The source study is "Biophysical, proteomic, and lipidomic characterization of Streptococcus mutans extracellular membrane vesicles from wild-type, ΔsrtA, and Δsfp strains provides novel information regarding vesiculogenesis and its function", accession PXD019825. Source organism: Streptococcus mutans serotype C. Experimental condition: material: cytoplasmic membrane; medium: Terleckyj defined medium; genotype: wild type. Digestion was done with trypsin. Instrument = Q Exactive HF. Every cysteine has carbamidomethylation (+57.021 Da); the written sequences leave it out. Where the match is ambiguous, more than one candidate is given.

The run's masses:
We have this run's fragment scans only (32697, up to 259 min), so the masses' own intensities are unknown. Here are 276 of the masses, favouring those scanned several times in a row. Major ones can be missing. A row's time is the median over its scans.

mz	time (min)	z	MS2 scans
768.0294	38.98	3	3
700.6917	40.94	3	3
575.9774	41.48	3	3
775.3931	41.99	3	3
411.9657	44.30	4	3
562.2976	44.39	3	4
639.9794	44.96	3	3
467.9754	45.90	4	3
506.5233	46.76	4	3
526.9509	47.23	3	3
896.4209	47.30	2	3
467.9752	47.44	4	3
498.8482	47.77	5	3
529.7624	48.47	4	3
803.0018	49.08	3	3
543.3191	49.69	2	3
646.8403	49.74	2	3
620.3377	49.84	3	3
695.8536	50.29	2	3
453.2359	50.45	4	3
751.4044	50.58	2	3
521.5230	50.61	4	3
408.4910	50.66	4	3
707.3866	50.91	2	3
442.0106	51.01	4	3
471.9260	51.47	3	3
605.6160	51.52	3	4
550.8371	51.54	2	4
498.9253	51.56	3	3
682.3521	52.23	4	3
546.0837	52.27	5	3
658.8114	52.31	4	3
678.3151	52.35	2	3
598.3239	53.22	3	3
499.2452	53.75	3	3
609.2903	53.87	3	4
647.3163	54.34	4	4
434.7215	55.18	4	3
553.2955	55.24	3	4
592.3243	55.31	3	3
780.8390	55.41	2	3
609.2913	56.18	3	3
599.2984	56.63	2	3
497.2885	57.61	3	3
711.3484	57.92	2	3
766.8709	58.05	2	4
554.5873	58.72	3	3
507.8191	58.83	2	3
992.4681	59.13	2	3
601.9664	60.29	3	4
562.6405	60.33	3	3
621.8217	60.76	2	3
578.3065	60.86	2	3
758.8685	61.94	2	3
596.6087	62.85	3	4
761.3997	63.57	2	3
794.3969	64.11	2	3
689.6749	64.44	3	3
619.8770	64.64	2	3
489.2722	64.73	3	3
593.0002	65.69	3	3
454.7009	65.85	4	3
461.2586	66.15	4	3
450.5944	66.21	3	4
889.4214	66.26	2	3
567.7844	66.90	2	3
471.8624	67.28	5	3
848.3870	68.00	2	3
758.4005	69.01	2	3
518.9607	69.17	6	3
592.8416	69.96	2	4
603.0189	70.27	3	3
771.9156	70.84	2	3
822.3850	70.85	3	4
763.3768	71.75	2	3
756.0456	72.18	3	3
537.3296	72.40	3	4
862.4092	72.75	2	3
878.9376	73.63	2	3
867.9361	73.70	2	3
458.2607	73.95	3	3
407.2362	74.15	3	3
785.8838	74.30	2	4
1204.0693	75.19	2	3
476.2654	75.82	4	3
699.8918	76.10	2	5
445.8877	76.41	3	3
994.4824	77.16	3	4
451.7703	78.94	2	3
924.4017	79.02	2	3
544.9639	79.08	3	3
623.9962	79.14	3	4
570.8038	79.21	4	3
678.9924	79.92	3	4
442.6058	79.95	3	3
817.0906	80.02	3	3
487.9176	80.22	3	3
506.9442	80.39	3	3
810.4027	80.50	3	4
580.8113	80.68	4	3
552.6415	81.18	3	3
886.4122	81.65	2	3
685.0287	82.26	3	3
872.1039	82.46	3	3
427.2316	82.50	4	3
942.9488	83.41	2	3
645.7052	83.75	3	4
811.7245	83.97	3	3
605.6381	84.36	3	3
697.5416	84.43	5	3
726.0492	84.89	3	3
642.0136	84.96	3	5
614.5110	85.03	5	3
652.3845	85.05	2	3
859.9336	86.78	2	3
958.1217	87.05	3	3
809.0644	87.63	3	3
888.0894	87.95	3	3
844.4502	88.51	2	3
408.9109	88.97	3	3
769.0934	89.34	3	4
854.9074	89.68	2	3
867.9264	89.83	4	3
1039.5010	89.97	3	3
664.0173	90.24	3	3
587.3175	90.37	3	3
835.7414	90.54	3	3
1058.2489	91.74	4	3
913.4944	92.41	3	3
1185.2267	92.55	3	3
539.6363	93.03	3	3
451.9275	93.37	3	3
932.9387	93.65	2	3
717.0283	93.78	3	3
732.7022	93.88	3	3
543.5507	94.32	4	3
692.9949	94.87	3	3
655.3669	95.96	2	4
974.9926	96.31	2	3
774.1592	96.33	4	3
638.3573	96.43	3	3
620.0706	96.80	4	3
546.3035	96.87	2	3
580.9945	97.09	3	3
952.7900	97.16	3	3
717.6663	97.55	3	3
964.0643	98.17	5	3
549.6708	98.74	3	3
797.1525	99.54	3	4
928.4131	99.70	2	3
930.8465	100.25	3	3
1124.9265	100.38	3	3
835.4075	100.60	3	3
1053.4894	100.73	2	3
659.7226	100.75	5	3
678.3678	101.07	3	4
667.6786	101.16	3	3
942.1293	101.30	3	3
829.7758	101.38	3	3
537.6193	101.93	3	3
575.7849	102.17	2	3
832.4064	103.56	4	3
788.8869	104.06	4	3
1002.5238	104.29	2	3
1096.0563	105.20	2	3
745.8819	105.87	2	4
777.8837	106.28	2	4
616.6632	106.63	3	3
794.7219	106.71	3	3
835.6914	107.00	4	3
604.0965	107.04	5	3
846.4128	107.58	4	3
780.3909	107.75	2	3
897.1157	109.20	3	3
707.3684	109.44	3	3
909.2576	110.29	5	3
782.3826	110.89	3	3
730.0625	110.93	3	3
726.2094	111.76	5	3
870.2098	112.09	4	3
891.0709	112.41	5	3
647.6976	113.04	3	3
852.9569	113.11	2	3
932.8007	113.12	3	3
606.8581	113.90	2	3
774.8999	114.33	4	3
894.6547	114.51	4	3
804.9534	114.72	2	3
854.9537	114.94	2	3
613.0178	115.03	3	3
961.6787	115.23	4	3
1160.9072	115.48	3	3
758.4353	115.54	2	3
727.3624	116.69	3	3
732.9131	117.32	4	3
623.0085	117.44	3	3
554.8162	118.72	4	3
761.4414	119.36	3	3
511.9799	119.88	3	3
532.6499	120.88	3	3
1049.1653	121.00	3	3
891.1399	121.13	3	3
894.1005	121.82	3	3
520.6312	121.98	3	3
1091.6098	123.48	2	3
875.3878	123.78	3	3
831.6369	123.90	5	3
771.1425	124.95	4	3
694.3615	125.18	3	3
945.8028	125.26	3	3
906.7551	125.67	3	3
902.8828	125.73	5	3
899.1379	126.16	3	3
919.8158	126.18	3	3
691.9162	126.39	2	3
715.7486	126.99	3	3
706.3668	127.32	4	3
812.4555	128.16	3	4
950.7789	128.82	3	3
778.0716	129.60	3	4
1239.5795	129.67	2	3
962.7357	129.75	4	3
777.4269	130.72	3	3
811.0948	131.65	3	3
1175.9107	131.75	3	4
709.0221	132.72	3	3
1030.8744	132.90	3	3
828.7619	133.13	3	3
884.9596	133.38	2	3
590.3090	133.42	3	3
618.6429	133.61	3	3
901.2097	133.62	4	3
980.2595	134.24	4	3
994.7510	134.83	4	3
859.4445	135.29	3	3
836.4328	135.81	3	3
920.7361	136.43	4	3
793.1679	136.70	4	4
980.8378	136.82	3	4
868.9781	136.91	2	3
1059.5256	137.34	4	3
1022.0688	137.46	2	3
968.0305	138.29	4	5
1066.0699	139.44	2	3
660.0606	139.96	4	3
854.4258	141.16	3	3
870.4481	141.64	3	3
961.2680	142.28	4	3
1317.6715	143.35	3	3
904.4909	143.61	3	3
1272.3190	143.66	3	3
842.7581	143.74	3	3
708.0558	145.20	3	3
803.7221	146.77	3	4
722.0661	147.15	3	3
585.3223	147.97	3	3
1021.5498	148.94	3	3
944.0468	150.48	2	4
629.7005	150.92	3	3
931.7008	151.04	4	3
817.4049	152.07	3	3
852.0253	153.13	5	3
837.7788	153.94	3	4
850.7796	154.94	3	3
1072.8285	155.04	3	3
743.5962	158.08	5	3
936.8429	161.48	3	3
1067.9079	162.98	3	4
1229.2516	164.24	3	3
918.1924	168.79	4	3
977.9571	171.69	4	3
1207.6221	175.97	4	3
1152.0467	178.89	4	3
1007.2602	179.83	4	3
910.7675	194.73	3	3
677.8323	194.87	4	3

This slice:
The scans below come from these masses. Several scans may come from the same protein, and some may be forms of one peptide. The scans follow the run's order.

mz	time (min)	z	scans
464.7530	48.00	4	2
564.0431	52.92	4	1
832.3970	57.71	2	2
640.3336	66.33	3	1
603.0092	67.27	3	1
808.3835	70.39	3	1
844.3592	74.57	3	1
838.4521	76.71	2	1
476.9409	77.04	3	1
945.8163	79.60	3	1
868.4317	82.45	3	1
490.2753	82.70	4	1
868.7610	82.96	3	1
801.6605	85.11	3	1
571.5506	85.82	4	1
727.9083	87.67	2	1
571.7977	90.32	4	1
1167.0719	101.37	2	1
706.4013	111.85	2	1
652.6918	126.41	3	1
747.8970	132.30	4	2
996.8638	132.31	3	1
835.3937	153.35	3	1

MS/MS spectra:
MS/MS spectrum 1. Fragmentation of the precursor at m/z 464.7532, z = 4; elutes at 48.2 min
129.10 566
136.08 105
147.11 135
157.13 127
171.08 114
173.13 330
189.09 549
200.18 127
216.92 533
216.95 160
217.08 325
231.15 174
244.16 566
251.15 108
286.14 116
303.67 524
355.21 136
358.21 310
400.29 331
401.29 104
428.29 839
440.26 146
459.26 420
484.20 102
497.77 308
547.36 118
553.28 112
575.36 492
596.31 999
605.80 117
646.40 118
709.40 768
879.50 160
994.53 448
First choice: KVSIFASEDGIIHTNPK
Conf.: high
Protein: HlyD family efflux transporter periplasmic adaptor subunit (IGS65_006445, A0AAX1K0S8)
Identified fragments: y5 at 596.31 | b4 at 428.29 | y6 at 709.40 | y2 at 244.16 | y1-H2O at 129.10 | internal SE-CO at 189.09 | b5 at 575.36 | y9 at 994.53 | y4 at 459.26 | a4 at 400.29 | internal SE at 217.08 | y3 at 358.21 | y9^2+ at 497.77 | y8 at 879.50 | y8^2+ at 440.26 | y6^2+ at 355.21 | y1 at 147.11 | a2 at 200.18 | b6 at 646.40 | y11^2+ at 605.80 | internal DGI at 286.14 | y10-H2O^2+ at 553.28 | internal IH at 251.15

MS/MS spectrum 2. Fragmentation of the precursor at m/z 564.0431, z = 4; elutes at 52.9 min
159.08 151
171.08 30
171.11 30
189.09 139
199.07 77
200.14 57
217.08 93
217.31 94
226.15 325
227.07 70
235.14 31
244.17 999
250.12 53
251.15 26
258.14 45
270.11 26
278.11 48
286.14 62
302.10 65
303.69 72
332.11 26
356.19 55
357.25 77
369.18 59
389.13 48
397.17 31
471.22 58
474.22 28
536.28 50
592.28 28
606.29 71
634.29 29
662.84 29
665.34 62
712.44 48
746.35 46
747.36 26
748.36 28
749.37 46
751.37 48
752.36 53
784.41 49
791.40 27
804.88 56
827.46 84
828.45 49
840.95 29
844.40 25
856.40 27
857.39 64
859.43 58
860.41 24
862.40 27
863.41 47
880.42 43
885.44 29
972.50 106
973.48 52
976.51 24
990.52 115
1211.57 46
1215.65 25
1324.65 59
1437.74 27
First choice: ASEDGIIHTNPKYDGANIIPK
Conf.: fairly high
Protein: HlyD family efflux transporter periplasmic adaptor subunit (IGS65_006445, A0AAX1K0S8)
Identified fragments: y2 at 244.17 | y2-H2O at 226.15 | b2 at 159.08 | y9 at 990.52 | y8 at 827.46 | y3 at 357.25 | internal EDG at 302.10 | internal DGI at 286.14 | internal GANI at 356.19 | y14^2+ at 784.41 | internal SEDG at 389.13 | y7 at 712.44 | y15^2+ at 840.95 | internal SED at 332.11 | b3-H2O at 270.11

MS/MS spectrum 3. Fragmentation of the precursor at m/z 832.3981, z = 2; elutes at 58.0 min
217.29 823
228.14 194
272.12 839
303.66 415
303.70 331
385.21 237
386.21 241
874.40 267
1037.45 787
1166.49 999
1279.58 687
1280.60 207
First choice: GDVLIEYSENASPNR
Conf.: fairly high
Protein: HlyD family efflux transporter periplasmic adaptor subunit (IGS65_006445, A0AAX1K0S8)
Identified fragments: y10 at 1166.49 | b3 at 272.12 | y9 at 1037.45 | y11 at 1279.58 | y8 at 874.40 | y3 at 386.21 | b4 at 385.21

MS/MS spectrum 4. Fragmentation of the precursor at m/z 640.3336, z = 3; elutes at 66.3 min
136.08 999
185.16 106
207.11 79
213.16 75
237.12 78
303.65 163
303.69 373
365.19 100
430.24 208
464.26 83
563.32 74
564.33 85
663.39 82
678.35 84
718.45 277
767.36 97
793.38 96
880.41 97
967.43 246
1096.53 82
First choice: KVLITYYASSDDVVSMK
Conf.: high
Protein: HlyD family efflux transporter periplasmic adaptor subunit (IGS65_006445, A0AAX1K0S8)
Identified fragments: Y immonium at 136.08 | b6 at 718.45 | internal VL-CO at 185.16 | y3 at 365.19 | y8 at 880.41 | y7 at 793.38 | y6 at 678.35 | y4 at 464.26 | internal VL at 213.16 | y5 at 563.32

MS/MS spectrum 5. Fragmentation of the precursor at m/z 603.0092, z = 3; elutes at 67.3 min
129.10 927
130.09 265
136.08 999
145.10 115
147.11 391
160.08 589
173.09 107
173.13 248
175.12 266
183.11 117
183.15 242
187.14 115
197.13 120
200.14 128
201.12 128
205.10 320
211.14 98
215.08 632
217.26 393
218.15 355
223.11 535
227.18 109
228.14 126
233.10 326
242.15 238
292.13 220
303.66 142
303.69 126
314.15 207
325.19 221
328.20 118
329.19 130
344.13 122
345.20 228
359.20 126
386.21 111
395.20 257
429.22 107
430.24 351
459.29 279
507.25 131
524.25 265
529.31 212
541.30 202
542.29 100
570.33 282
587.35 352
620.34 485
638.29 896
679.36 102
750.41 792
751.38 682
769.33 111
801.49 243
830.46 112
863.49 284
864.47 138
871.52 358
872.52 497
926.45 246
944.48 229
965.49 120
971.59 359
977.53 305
First choice: SYKQLPLNLYQIQAK
Conf.: high
Protein: Proline--tRNA ligase (proS, Q8DSJ9)
Identified fragments: Y immonium at 136.08 | y1-H2O at 129.10 | y6 at 750.41 | a2 at 223.11 | b5 at 620.34 | y1 at 147.11 | y2 at 218.15 | y5 at 587.35 | b2-H2O at 233.10 | y8 at 977.53 | y7 at 863.49 | y5-NH3 at 570.33 | y4 at 459.29 | y1-NH3 at 130.09 | internal PLN at 325.19 | b9^2+ at 529.31 | b4 at 507.25 | y3-NH3 at 329.19 | y2-NH3 at 201.12 | y2-H2O at 200.14 | b6^2+ at 359.20 | y3-H2O at 328.20 | b7 at 830.46

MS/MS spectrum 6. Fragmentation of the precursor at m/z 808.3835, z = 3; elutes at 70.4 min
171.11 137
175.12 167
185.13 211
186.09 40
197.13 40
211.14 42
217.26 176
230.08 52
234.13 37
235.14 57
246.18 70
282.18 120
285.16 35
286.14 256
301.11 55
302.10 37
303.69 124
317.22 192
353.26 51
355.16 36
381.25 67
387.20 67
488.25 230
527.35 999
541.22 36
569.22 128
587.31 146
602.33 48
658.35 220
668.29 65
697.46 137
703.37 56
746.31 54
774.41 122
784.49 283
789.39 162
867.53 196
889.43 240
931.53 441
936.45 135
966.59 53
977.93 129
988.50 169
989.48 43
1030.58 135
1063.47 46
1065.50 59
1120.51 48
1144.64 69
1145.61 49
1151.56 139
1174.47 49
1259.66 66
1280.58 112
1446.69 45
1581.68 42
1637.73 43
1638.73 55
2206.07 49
First choice: AIIGDGGAMGGKDSQEFMAVTPDR
Conf.: high
Protein: Proline--tRNA ligase (proS, Q8DSJ9)
Identified fragments: y4 at 488.25 | y6 at 658.35 | b2 at 185.13 | y1 at 175.12 | y7 at 789.39 | y5 at 587.31 | y8 at 936.45 | y11 at 1280.58 | y3 at 387.20 | y9 at 1065.50 | y15 M+1 at 1638.73 | internal DGGA at 301.11 | internal GDG at 230.08 | y21^2+ at 1063.47 | y15 at 1637.73 | internal GGA at 186.09 | y5-H2O^2+ at 285.16
Probably mixed in: GIDADNVM[Oxidation]SGIPLAVK [z=2] - b2 at 171.11 | y2 at 246.18 | b3 at 286.14 | y3 at 317.22 | y5 at 527.35 | y7 at 697.46 | y8 at 784.49 | y9 at 931.53 | y11 at 1144.64 | y12 at 1259.66

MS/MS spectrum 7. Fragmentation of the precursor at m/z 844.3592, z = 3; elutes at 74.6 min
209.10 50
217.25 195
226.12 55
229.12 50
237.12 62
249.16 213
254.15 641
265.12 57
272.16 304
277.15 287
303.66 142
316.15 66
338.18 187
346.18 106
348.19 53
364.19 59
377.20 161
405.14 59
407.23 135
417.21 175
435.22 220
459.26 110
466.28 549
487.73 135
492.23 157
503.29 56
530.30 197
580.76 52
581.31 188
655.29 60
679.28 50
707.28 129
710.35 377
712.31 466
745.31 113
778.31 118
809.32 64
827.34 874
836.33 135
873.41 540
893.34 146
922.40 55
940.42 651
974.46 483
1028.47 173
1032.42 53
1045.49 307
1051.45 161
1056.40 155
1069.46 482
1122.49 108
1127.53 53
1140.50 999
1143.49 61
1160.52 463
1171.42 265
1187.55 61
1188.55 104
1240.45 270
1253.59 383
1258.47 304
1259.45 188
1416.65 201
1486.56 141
First choice: DGYSFHADYDSLDATYEDYRK
Conf.: high
Protein: Proline--tRNA ligase (proS, Q8DSJ9)
Identified fragments: y3 at 466.28 | y6 at 873.41 | y7 at 974.46 | y9 at 1160.52 | y5 at 710.35 | y8 at 1045.49 | b11 at 1258.47 | b11-H2O at 1240.45 | b10 at 1171.42 | y4 at 581.31 | y8-NH3 at 1028.47 | b9 at 1056.40 | b8 at 893.34 | b13 at 1486.56 | y7^2+ at 487.73 | b6 at 707.28 | b7 at 778.31 | internal DSL at 316.15 | y9-NH3 at 1143.49 | b4-H2O at 405.14 | y9^2+ at 580.76 | a6 at 679.28

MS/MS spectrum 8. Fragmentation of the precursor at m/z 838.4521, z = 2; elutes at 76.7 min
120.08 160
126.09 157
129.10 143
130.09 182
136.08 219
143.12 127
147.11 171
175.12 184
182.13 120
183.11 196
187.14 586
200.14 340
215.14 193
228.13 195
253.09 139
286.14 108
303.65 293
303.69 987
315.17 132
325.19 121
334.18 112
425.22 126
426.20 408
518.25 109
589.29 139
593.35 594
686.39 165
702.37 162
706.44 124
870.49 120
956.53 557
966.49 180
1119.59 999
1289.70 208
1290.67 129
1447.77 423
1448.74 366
First choice: QVSAGIYSYLPLAHR at M+1
Conf.: high
Protein: Proline--tRNA ligase (proS, Q8DSJ9)
Identified fragments: y9 at 1119.59 | y5 at 593.35 | y8 at 956.53 | y13 at 1447.77 | b5-NH3 at 426.20 | a2 at 200.14 | Y immonium at 136.08 | y11 at 1289.70 | b2 at 228.13 | y1 at 175.12 | b3 at 315.17 | b5-H2O at 425.22 | y6 at 706.44

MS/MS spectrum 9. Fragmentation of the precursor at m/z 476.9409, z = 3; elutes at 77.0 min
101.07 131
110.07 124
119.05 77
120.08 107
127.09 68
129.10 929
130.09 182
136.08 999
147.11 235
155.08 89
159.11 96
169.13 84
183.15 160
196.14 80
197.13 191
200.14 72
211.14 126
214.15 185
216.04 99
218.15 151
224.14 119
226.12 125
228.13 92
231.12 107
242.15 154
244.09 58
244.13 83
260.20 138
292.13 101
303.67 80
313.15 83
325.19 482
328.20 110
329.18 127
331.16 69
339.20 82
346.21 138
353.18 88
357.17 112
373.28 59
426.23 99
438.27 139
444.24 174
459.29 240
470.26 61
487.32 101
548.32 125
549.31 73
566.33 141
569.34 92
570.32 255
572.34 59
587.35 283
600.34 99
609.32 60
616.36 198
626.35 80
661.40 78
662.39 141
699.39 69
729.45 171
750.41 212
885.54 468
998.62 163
Compared with scan 5, the neutral mass is about 378.20 Da lighter. The peaks in common include scan 5's y1, y2, y4, y5 and y6.
First choice: QLPLNLYQIQAK
Conf.: fairly high
Protein: Proline--tRNA ligase (proS, Q8DSJ9)
Identified fragments: Y immonium at 136.08 | y1-H2O at 129.10 | internal PLN at 325.19 | y5 at 587.35 | y5-NH3 at 570.32 | y4 at 459.29 | y1 at 147.11 | y6 at 750.41 | a2 at 214.15 | y1-NH3 at 130.09 | b2 at 242.15 | y2 at 218.15 | b5 at 566.33 | b6-NH3 at 662.39 | internal LPLN at 438.27 | y3 at 346.21 | a1 at 101.07 | y3-NH3 at 329.18 | b5-H2O at 548.32 | b2-H2O at 224.14 | y3-H2O at 328.20 | b3 at 339.20 | b6-H2O at 661.40 | b5-NH3 at 549.31 | y2-H2O at 200.14
Probably mixed in: VSDKIGVIENLLK [z=3] - y2 at 260.20 | y3 at 373.28 | y4 at 487.32 | b6 at 600.34 | y5 at 616.36 | y6 at 729.45 | y8 at 885.54 | y9 at 998.62

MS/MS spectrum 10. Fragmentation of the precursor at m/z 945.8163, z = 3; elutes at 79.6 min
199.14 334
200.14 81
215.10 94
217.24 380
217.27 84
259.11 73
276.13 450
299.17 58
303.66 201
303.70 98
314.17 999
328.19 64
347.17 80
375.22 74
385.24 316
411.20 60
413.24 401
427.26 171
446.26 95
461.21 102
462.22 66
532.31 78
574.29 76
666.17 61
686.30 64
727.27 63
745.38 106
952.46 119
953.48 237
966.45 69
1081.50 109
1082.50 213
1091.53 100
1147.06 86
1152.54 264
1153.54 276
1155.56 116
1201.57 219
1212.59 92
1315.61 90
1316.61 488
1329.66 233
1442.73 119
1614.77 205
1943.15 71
First choice: VVDVIQSYSDSSIIKNNLDNNAAVEK
Conf.: fairly high
Protein: HlyD family efflux transporter periplasmic adaptor subunit (IGS65_006445, A0AAX1K0S8)
Identified fragments: b3 at 314.17 | b4 at 413.24 | b2 at 199.14 | a4 at 385.24 | y12 at 1329.66 | y11 at 1201.57 | y13 at 1442.73 | y21^2+ at 1155.56 | y7 at 745.38 | y20^2+ at 1091.53 | y4 at 446.26 | y21-NH3^2+ at 1147.06 | y3 at 375.22 | internal DVI at 328.19

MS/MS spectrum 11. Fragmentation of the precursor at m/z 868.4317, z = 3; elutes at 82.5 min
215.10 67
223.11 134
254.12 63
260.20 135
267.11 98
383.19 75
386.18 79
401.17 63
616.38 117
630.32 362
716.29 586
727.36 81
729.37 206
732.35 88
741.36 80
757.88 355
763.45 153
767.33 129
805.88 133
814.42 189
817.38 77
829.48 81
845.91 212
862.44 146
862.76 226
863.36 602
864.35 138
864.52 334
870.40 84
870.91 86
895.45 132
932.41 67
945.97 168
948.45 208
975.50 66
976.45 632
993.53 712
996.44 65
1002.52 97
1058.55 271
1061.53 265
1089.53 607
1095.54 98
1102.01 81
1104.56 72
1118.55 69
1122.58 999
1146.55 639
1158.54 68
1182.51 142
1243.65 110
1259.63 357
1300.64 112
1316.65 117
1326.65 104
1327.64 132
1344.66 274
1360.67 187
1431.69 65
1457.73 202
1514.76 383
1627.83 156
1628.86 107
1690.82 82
First choice: NRDQSDFILGPTHEETFTNLIR
Conf.: high
Protein: Proline--tRNA ligase (proS, Q8DSJ9)
Identified fragments: y9 at 1122.58 | y8 at 993.53 | b10 at 1146.55 | b8 at 976.45 | b9 at 1089.53 | b7 at 863.36 | b6 at 716.29 | y13 at 1514.76 | y10^2+ at 630.32 | y10 at 1259.63 | y13^2+ at 757.88 | b12 at 1344.66 | a9 at 1061.53 | parent-NH3^3+ at 862.76 | a8 at 948.45 | y12^2+ at 729.37 | y12 at 1457.73 | y14^2+ at 814.42 | y11 at 1360.67 | y14 at 1627.83 | y6 at 763.45 | b14^2+ at 805.88 | y5 at 616.38 | a12 at 1316.65 | b12-H2O at 1326.65 | internal HE at 267.11 | b13-H2O^2+ at 732.35 | b15^2+ at 870.40 | b19^2+ at 1102.01 | b13^2+ at 741.36 | b3 at 386.18 | y9-H2O at 1104.56 | a10 at 1118.55 | b20^2+ at 1158.54 | b2-NH3 at 254.12

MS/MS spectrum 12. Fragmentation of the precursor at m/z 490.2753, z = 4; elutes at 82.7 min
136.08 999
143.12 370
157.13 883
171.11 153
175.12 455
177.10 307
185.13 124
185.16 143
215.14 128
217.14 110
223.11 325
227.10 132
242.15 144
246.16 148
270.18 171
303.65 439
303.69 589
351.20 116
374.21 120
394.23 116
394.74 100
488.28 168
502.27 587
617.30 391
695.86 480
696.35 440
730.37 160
First choice: not identified

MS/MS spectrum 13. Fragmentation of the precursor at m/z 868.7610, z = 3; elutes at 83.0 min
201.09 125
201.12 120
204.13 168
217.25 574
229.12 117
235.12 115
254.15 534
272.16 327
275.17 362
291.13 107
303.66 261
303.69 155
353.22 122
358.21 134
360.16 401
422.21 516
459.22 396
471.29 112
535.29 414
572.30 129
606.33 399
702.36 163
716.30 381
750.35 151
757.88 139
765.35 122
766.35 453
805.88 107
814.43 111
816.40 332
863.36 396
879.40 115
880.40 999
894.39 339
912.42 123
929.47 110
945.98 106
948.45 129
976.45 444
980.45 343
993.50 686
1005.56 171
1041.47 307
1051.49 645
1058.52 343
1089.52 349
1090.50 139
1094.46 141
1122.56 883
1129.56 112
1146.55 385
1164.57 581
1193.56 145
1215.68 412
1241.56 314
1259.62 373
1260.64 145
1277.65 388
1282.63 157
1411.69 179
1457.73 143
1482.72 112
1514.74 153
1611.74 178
First choice: NRDQSDFILGPTHEETFTNLIR at M+1
Conf.: very low
Protein: Proline--tRNA ligase (proS, Q8DSJ9), if the peptide is right
Identified fragments: y9 at 1122.56 | y17-NH3^2+ at 993.50 | b8 at 976.45 | b7 at 863.36 | b10 at 1146.55 | b6 at 716.30 | y10 at 1259.62 | b9 at 1089.52 | y13 at 1514.74 | y12 at 1457.73 | y13^2+ at 757.88 | a8 at 948.45 | b16-NH3^2+ at 912.42 | y14^2+ at 814.43 | b14^2+ at 805.88

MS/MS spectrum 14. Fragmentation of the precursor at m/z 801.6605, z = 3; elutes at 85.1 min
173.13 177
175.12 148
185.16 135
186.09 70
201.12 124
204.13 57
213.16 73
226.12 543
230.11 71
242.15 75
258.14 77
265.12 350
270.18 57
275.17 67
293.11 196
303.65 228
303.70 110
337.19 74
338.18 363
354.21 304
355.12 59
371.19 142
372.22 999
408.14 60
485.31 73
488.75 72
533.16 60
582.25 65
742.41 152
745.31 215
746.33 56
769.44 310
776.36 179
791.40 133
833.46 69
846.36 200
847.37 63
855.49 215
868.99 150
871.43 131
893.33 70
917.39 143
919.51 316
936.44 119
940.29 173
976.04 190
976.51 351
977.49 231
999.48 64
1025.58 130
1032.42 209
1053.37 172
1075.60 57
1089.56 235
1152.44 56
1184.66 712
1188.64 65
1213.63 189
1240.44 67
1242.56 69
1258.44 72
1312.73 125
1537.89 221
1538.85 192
Compared with scan 7, the neutral mass is about 128.10 Da lighter. The peaks in common include scan 7's b8. Moved by the same mass: that scan's y3 to 338.18 (y2 here), y5 to 582.25 (y4 here), y6 to 745.31 (y5 here), y7 to 846.36 (y6 here), y8 to 917.39 (y7 here).
First choice: DGYSFHADYDSLDATYEDYR
Conf.: fairly high
Protein: Proline--tRNA ligase (proS, Q8DSJ9)
Identified fragments: y2 at 338.18 | y5 at 745.31 | y8 at 1032.42 | y6 at 846.36 | y1 at 175.12 | y7 at 917.39 | b11 at 1258.44 | b8 at 893.33 | b11-H2O at 1240.44 | y4 at 582.25

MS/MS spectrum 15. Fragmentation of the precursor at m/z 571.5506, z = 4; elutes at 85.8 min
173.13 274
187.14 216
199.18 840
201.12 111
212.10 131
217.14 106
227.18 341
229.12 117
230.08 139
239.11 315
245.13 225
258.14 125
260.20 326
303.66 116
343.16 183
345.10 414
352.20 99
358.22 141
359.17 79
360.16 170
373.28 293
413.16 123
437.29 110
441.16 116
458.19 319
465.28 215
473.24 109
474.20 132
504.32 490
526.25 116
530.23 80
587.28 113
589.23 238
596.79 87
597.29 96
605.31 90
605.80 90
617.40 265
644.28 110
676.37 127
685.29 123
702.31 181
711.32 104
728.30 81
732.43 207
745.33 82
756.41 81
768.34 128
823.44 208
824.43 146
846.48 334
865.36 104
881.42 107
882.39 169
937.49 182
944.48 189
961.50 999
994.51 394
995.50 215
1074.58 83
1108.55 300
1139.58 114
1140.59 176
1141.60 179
First choice: IITHPNFNGNTLDNDIMLIK
Conf.: high
Protein: Trypsin (P00761, Sus scrofa), a common contaminant
Identified fragments: y8 at 961.50 | a2 at 199.18 | y4 at 504.32 | internal DND at 345.10 | b9 at 994.51 | b2 at 227.18 | y7 at 846.48 | y2 at 260.20 | internal LDND at 458.19 | internal TH at 239.11 | b10 at 1108.55 | y3 at 373.28 | y5 at 617.40 | internal IM at 245.13 | y3^2+ at 187.14 | b4 at 465.28 | b7 at 823.44 | y6 at 732.43 | y8-NH3 at 944.48 | internal LDN at 343.16 | b8 at 937.49 | internal DIM at 360.16 | internal IML at 358.22 | internal DN at 230.08 | internal NDIM at 474.20 | internal PN at 212.10 | b6 at 676.37 | internal LD at 229.12 | internal LD-CO at 201.12 | a4 at 437.29 | internal PNFNGN at 644.28 | internal DIML at 473.24 | internal IM-CO at 217.14 | internal ITH at 352.20 | b11^2+ M+1 at 605.80 | b11^2+ at 605.31 | b11-NH3^2+ at 596.79 | y9 at 1074.58 | internal PNFNG at 530.23 | internal PNF at 359.17

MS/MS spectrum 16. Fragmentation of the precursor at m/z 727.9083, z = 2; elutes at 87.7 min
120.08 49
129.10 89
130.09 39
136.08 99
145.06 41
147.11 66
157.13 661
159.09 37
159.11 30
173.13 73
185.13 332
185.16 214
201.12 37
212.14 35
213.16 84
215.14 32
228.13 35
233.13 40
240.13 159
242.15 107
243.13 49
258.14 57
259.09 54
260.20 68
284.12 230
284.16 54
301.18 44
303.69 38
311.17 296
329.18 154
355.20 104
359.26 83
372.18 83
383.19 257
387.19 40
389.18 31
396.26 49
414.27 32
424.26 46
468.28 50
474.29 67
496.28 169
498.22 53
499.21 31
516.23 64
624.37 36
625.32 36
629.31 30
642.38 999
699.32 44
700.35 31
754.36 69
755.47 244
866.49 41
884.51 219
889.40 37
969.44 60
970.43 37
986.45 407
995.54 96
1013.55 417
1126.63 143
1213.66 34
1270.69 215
First choice: AIGSIEEIPADVLK
Conf.: high
Protein: Proline--tRNA ligase (proS, Q8DSJ9)
Identified fragments: y6 at 642.38 | a2 at 157.13 | y9 at 1013.55 | b2 at 185.13 | b4-H2O at 311.17 | internal PADV at 383.19 | y7 at 755.47 | internal PAD at 284.12 | y8 at 884.51 | y12 at 1270.69 | internal VL-CO at 185.16 | internal PADVL at 496.28 | internal IGS-H2O at 240.13 | b4 at 329.18 | y10 at 1126.63 | b3 at 242.15 | y9-H2O at 995.54 | y1-H2O at 129.10 | internal VL at 213.16 | internal IEE at 372.18 | y3 at 359.26 | internal SI-CO at 173.13 | y2 at 260.20 | y4 at 474.29 | y1 at 147.11 | internal IGS at 258.14 | internal EE at 259.09 | internal IE at 243.13 | b5-H2O at 424.26 | a4 at 301.18 | y8-H2O at 866.49 | internal GS at 145.06 | internal GSIE at 387.19 | y1-NH3 at 130.09 | internal SI at 201.12 | y6-H2O at 624.37 | internal IE-CO at 215.14 | b7 at 700.35

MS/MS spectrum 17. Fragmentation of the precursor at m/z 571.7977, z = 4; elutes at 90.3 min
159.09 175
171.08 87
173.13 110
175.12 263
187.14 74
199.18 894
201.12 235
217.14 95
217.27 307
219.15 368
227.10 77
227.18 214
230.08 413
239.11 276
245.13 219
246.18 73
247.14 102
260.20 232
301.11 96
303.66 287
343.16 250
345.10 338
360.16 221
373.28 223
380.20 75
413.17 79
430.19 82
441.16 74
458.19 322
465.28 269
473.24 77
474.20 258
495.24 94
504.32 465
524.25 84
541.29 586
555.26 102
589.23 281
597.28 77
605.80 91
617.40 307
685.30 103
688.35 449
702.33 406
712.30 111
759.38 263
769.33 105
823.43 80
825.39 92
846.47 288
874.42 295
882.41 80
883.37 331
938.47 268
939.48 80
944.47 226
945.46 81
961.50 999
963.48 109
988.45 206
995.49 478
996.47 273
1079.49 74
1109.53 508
Compared with scan 15, this peptide measures about 0.99 Da heavier. Recurring here: scan 15's b4, y2, y3, y3^2+, y4, y5, y7 and y8. Shifted by that mass, divided by the ion's charge: that scan's b8 to 938.47, b9 to 995.49, b10 to 1109.53, b11^2+ to 605.80.
First choice: IITHPNFN[Deamidated]GNTLDNDIMLIK
Conf.: fairly high
Protein: Trypsin (P00761, Sus scrofa), a common contaminant
Identified fragments: y8 at 961.50 | a2 at 199.18 | b10 at 1109.53 | b9 at 995.49 | y4 at 504.32 | internal DND at 345.10 | internal LDND at 458.19 | y5 at 617.40 | y7 at 846.47 | b4 at 465.28 | b8 at 938.47 | internal PNFN[Deamidated] at 474.20 | internal LDN at 343.16 | y2 at 260.20 | y8-NH3 at 944.47 | y3 at 373.28 | internal DIM at 360.16 | b2 at 227.18 | b10^2+ at 555.26 | b15-H2O^2+ at 825.39 | b11^2+ at 605.80 | b16-NH3^2+ at 882.41 | b11-NH3^2+ at 597.28 | y3^2+ at 187.14

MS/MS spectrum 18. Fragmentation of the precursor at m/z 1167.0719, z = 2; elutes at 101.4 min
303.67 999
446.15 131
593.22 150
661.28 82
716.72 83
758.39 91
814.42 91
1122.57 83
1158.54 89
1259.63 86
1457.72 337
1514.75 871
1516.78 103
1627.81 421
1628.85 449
Against scan 11, this peptide measures about 270.14 Da lighter. Shared peaks include scan 11's y9, y10, y12, y13, y14 and y14^2+. Shifted by that mass: that scan's b6 to 446.15 (b4 here), b7 to 593.22 (b5 here).
First choice: DQSDFILGPTHEETFTNLIR
Conf.: fairly high
Protein: Proline--tRNA ligase (proS, Q8DSJ9)
Identified fragments: y13 at 1514.75 | y14 at 1627.81 | y12 at 1457.72 | b5 at 593.22 | b4 at 446.15 | y14^2+ at 814.42 | parent-NH3^2+ at 1158.54 | y10 at 1259.63 | y9 at 1122.57

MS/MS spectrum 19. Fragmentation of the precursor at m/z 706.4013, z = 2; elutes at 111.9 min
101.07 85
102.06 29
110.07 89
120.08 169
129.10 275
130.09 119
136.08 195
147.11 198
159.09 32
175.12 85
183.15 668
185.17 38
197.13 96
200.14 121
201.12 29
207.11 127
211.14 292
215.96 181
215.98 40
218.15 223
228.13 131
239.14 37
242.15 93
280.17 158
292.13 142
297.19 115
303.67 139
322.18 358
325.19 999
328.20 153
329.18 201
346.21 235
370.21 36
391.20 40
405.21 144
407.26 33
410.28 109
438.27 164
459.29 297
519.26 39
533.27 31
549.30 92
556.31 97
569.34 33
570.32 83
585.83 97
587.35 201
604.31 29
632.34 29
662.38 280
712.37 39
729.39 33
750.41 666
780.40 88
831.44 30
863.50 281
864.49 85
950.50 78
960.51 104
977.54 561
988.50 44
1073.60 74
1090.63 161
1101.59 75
Relative to scan 9, this peptide measures about 17.01 Da lighter. Shared peaks include that scan's y1, y2, y3, y4, y5 and y6. Shifted by that mass: scan 9's b5 to 549.30.
First choice: [Gln->pyro-Glu]-QLPLNLYQIQAK
Conf.: high
Protein: Proline--tRNA ligase (proS, Q8DSJ9)
Identified fragments: internal PLN at 325.19 | internal LP-CO at 183.15 | y6 at 750.41 | y8 at 977.54 | b3 at 322.18 | y4 at 459.29 | internal LP at 211.14 | y7 at 863.50 | b6 at 662.38 | y1-H2O at 129.10 | y3 at 346.21 | y2 at 218.15 | y5 at 587.35 | y3-NH3 at 329.18 | y1 at 147.11 | Y immonium at 136.08 | internal LPLN at 438.27 | y9 at 1090.63 | y3-H2O at 328.20 | internal LYQ at 405.21 | internal YQ at 292.13 | internal LN at 228.13 | b2-H2O at 207.11 | y2-H2O at 200.14 | y1-NH3 at 130.09 | y8-NH3 at 960.51 | y10-NH3^2+ at 585.83 | a2 at 197.13 | internal QI at 242.15 | b5 at 549.30 | Q immonium at 101.07 | y5-NH3 at 570.32 | y9-NH3 at 1073.60 | internal NLY at 391.20 | internal NLYQ at 519.26 | internal QIQ at 370.21 | internal PLNLYQ at 729.39 | internal YQIQ at 533.27 | y2-NH3 at 201.12

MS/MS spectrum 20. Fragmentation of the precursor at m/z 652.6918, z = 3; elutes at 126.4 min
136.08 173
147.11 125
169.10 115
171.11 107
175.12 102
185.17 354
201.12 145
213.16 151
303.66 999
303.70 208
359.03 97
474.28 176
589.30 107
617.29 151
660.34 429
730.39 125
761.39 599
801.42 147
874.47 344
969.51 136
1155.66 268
First choice: IGAVEM[Oxidation]LAPALLTADLWR
Conf.: high
Protein: Proline--tRNA ligase (proS, Q8DSJ9)
Identified fragments: y6 at 761.39 | y5 at 660.34 | y7 at 874.47 | y10 at 1155.66 | y3 at 474.28 | b6 at 617.29 | b8 at 801.42 | b10 at 969.51 | b7 at 730.39 | internal AP at 169.10 | y4 at 589.30 | b2 at 171.11 | y1 at 175.12

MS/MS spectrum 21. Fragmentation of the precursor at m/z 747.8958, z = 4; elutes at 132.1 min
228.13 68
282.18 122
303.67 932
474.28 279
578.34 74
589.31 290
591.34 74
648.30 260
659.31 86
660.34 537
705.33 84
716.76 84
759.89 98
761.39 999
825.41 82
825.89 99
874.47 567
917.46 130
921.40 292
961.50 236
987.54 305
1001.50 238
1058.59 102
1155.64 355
Compared with scan 20, this peptide measures about 1032.50 Da heavier. Recurring here: scan 20's y3, y4, y5, y6 and y7.
First choice: IMREEFDKIGAVEMLAPALLTADLWR
Conf.: fairly high
Protein: Proline--tRNA ligase (proS, Q8DSJ9)
Identified fragments: y6 at 761.39 | y7 at 874.47 | y5 at 660.34 | y10 at 1155.64 | y8 at 987.54 | b7 at 921.40 | y4 at 589.31 | y3 at 474.28 | b18^2+ at 1001.50 | b16^2+ at 917.46 | internal LAP at 282.18 | y9 at 1058.59 | b13^2+ at 759.89 | b5 at 659.31 | b14^2+ at 825.41 | y10^2+ at 578.34 | internal GAV at 228.13

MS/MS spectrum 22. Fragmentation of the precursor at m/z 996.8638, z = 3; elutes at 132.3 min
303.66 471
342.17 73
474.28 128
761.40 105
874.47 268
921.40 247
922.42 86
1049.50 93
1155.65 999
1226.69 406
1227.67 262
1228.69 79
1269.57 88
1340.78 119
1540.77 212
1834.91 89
The same neutral mass as scan 21, at another charge and at about the same time. The peaks in common include scan 21's b7, y3, y6, y7 and y10.
First choice: IMREEFDKIGAVEMLAPALLTADLWR
Conf.: fairly high
Protein: Proline--tRNA ligase (proS, Q8DSJ9)
Identified fragments: y10 at 1155.65 | y11 at 1226.69 | y7 at 874.47 | b7 at 921.40 | y3 at 474.28 | y6 at 761.40 | b8 at 1049.50

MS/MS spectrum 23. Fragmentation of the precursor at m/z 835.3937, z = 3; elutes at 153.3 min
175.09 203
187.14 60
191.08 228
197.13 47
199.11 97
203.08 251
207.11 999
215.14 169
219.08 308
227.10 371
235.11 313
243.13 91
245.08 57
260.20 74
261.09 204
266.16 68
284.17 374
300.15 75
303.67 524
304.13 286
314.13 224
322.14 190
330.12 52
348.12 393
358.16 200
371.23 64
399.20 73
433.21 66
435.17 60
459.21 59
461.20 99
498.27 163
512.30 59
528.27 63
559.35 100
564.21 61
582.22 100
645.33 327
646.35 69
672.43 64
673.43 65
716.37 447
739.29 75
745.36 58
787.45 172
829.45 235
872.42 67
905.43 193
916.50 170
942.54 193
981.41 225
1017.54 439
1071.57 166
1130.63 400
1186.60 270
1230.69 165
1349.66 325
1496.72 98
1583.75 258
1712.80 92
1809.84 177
First choice: SFSMEIPESFYDELIAFVDHK
Conf.: high
Protein: YlxR family protein (IGS65_005770, A0AAX1K062)
Identified fragments: a2 at 207.11 | y6 at 716.37 | internal SME at 348.12 | y2 at 284.17 | internal PE at 227.10 | y5 at 645.33 | y11 at 1349.66 | b2 at 235.11 | internal SM at 219.08 | b3-H2O at 304.13 | y10 at 1186.60 | y13 at 1583.75 | y7 at 829.45 | internal SM-CO at 191.08 | internal PES at 314.13 | internal ME at 261.09 | y15^2+ at 905.43 | y8 at 942.54 | b3 at 322.14 | y15 at 1809.84 | internal EI-CO at 215.14 | y9 at 1071.57 | y4 at 498.27 | b5 at 582.22 | internal SMEI at 461.20 | y12 at 1496.72 | internal PE-CO at 199.11 | y14 at 1712.80 | internal EI at 243.13 | internal PESFYD at 739.29 | y3 at 399.20 | y2-H2O at 266.16 | internal AFVD at 433.21 | b5-H2O at 564.21 | b4-H2O at 435.17 | internal DE at 245.08
Probably mixed in: AMLEDIAVLTGGTVITEDLGLELK [z=3] - b2 at 203.08 | y2 at 260.20 | y6 at 672.43 | y7 at 787.45 | y8 at 916.50 | y9 at 1017.54

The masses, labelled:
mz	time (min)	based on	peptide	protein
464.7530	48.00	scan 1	KVSIFASEDGIIHTNPK	HlyD family efflux transporter periplasmic adaptor subunit (A0AAX1K0S8)
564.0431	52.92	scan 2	ASEDGIIHTNPKYDGANIIPK	HlyD family efflux transporter periplasmic adaptor subunit (A0AAX1K0S8)
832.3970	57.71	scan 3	GDVLIEYSENASPNR	HlyD family efflux transporter periplasmic adaptor subunit (A0AAX1K0S8)
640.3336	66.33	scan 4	KVLITYYASSDDVVSMK	HlyD family efflux transporter periplasmic adaptor subunit (A0AAX1K0S8)
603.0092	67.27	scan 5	SYKQLPLNLYQIQAK	proS
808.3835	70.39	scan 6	AIIGDGGAMGGKDSQEFMAVTPDR	proS
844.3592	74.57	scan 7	DGYSFHADYDSLDATYEDYRK	proS
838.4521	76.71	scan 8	QVSAGIYSYLPLAHR at M+1	proS
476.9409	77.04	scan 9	QLPLNLYQIQAK	proS
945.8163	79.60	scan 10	VVDVIQSYSDSSIIKNNLDNNAAVEK	HlyD family efflux transporter periplasmic adaptor subunit (A0AAX1K0S8)
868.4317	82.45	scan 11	NRDQSDFILGPTHEETFTNLIR	proS
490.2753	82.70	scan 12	no label	-
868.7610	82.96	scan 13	NRDQSDFILGPTHEETFTNLIR at M+1 (only a guess)	proS, if the peptide is right
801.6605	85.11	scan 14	DGYSFHADYDSLDATYEDYR	proS
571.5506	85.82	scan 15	IITHPNFNGNTLDNDIMLIK	Trypsin (P00761) of Sus scrofa, a contaminant
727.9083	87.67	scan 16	AIGSIEEIPADVLK	proS
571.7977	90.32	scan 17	IITHPNFN[Deamidated]GNTLDNDIMLIK	Trypsin (P00761) of Sus scrofa, a contaminant
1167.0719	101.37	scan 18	DQSDFILGPTHEETFTNLIR	proS
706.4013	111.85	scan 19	[Gln->pyro-Glu]-QLPLNLYQIQAK	proS
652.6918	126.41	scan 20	IGAVEM[Oxidation]LAPALLTADLWR	proS
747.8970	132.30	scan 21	IMREEFDKIGAVEMLAPALLTADLWR	proS
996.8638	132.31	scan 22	IMREEFDKIGAVEMLAPALLTADLWR	proS
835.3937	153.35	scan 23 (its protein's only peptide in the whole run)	SFSMEIPESFYDELIAFVDHK	YlxR family protein (A0AAX1K062) (rests on one peptide)

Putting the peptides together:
- Scans 1, 2, 3, 4 and 10: 5 peptides of HlyD family efflux transporter periplasmic adaptor subunit (IGS65_006445, A0AAX1K0S8). These scans cover residues 58-98, 157-182 and 198-214 of its 300 residues.
- Scans 5, 6, 7, 8, 9, 11, 14, 16, 18, 19, 20, 21 and 22: 11 peptides of Proline--tRNA ligase (proS, Q8DSJ9). These scans cover residues 34-48, 56-81, 98-119, 124-138, 159-179, 194-217 and 229-242 of its 616 residues. Scan 13 may belong here too.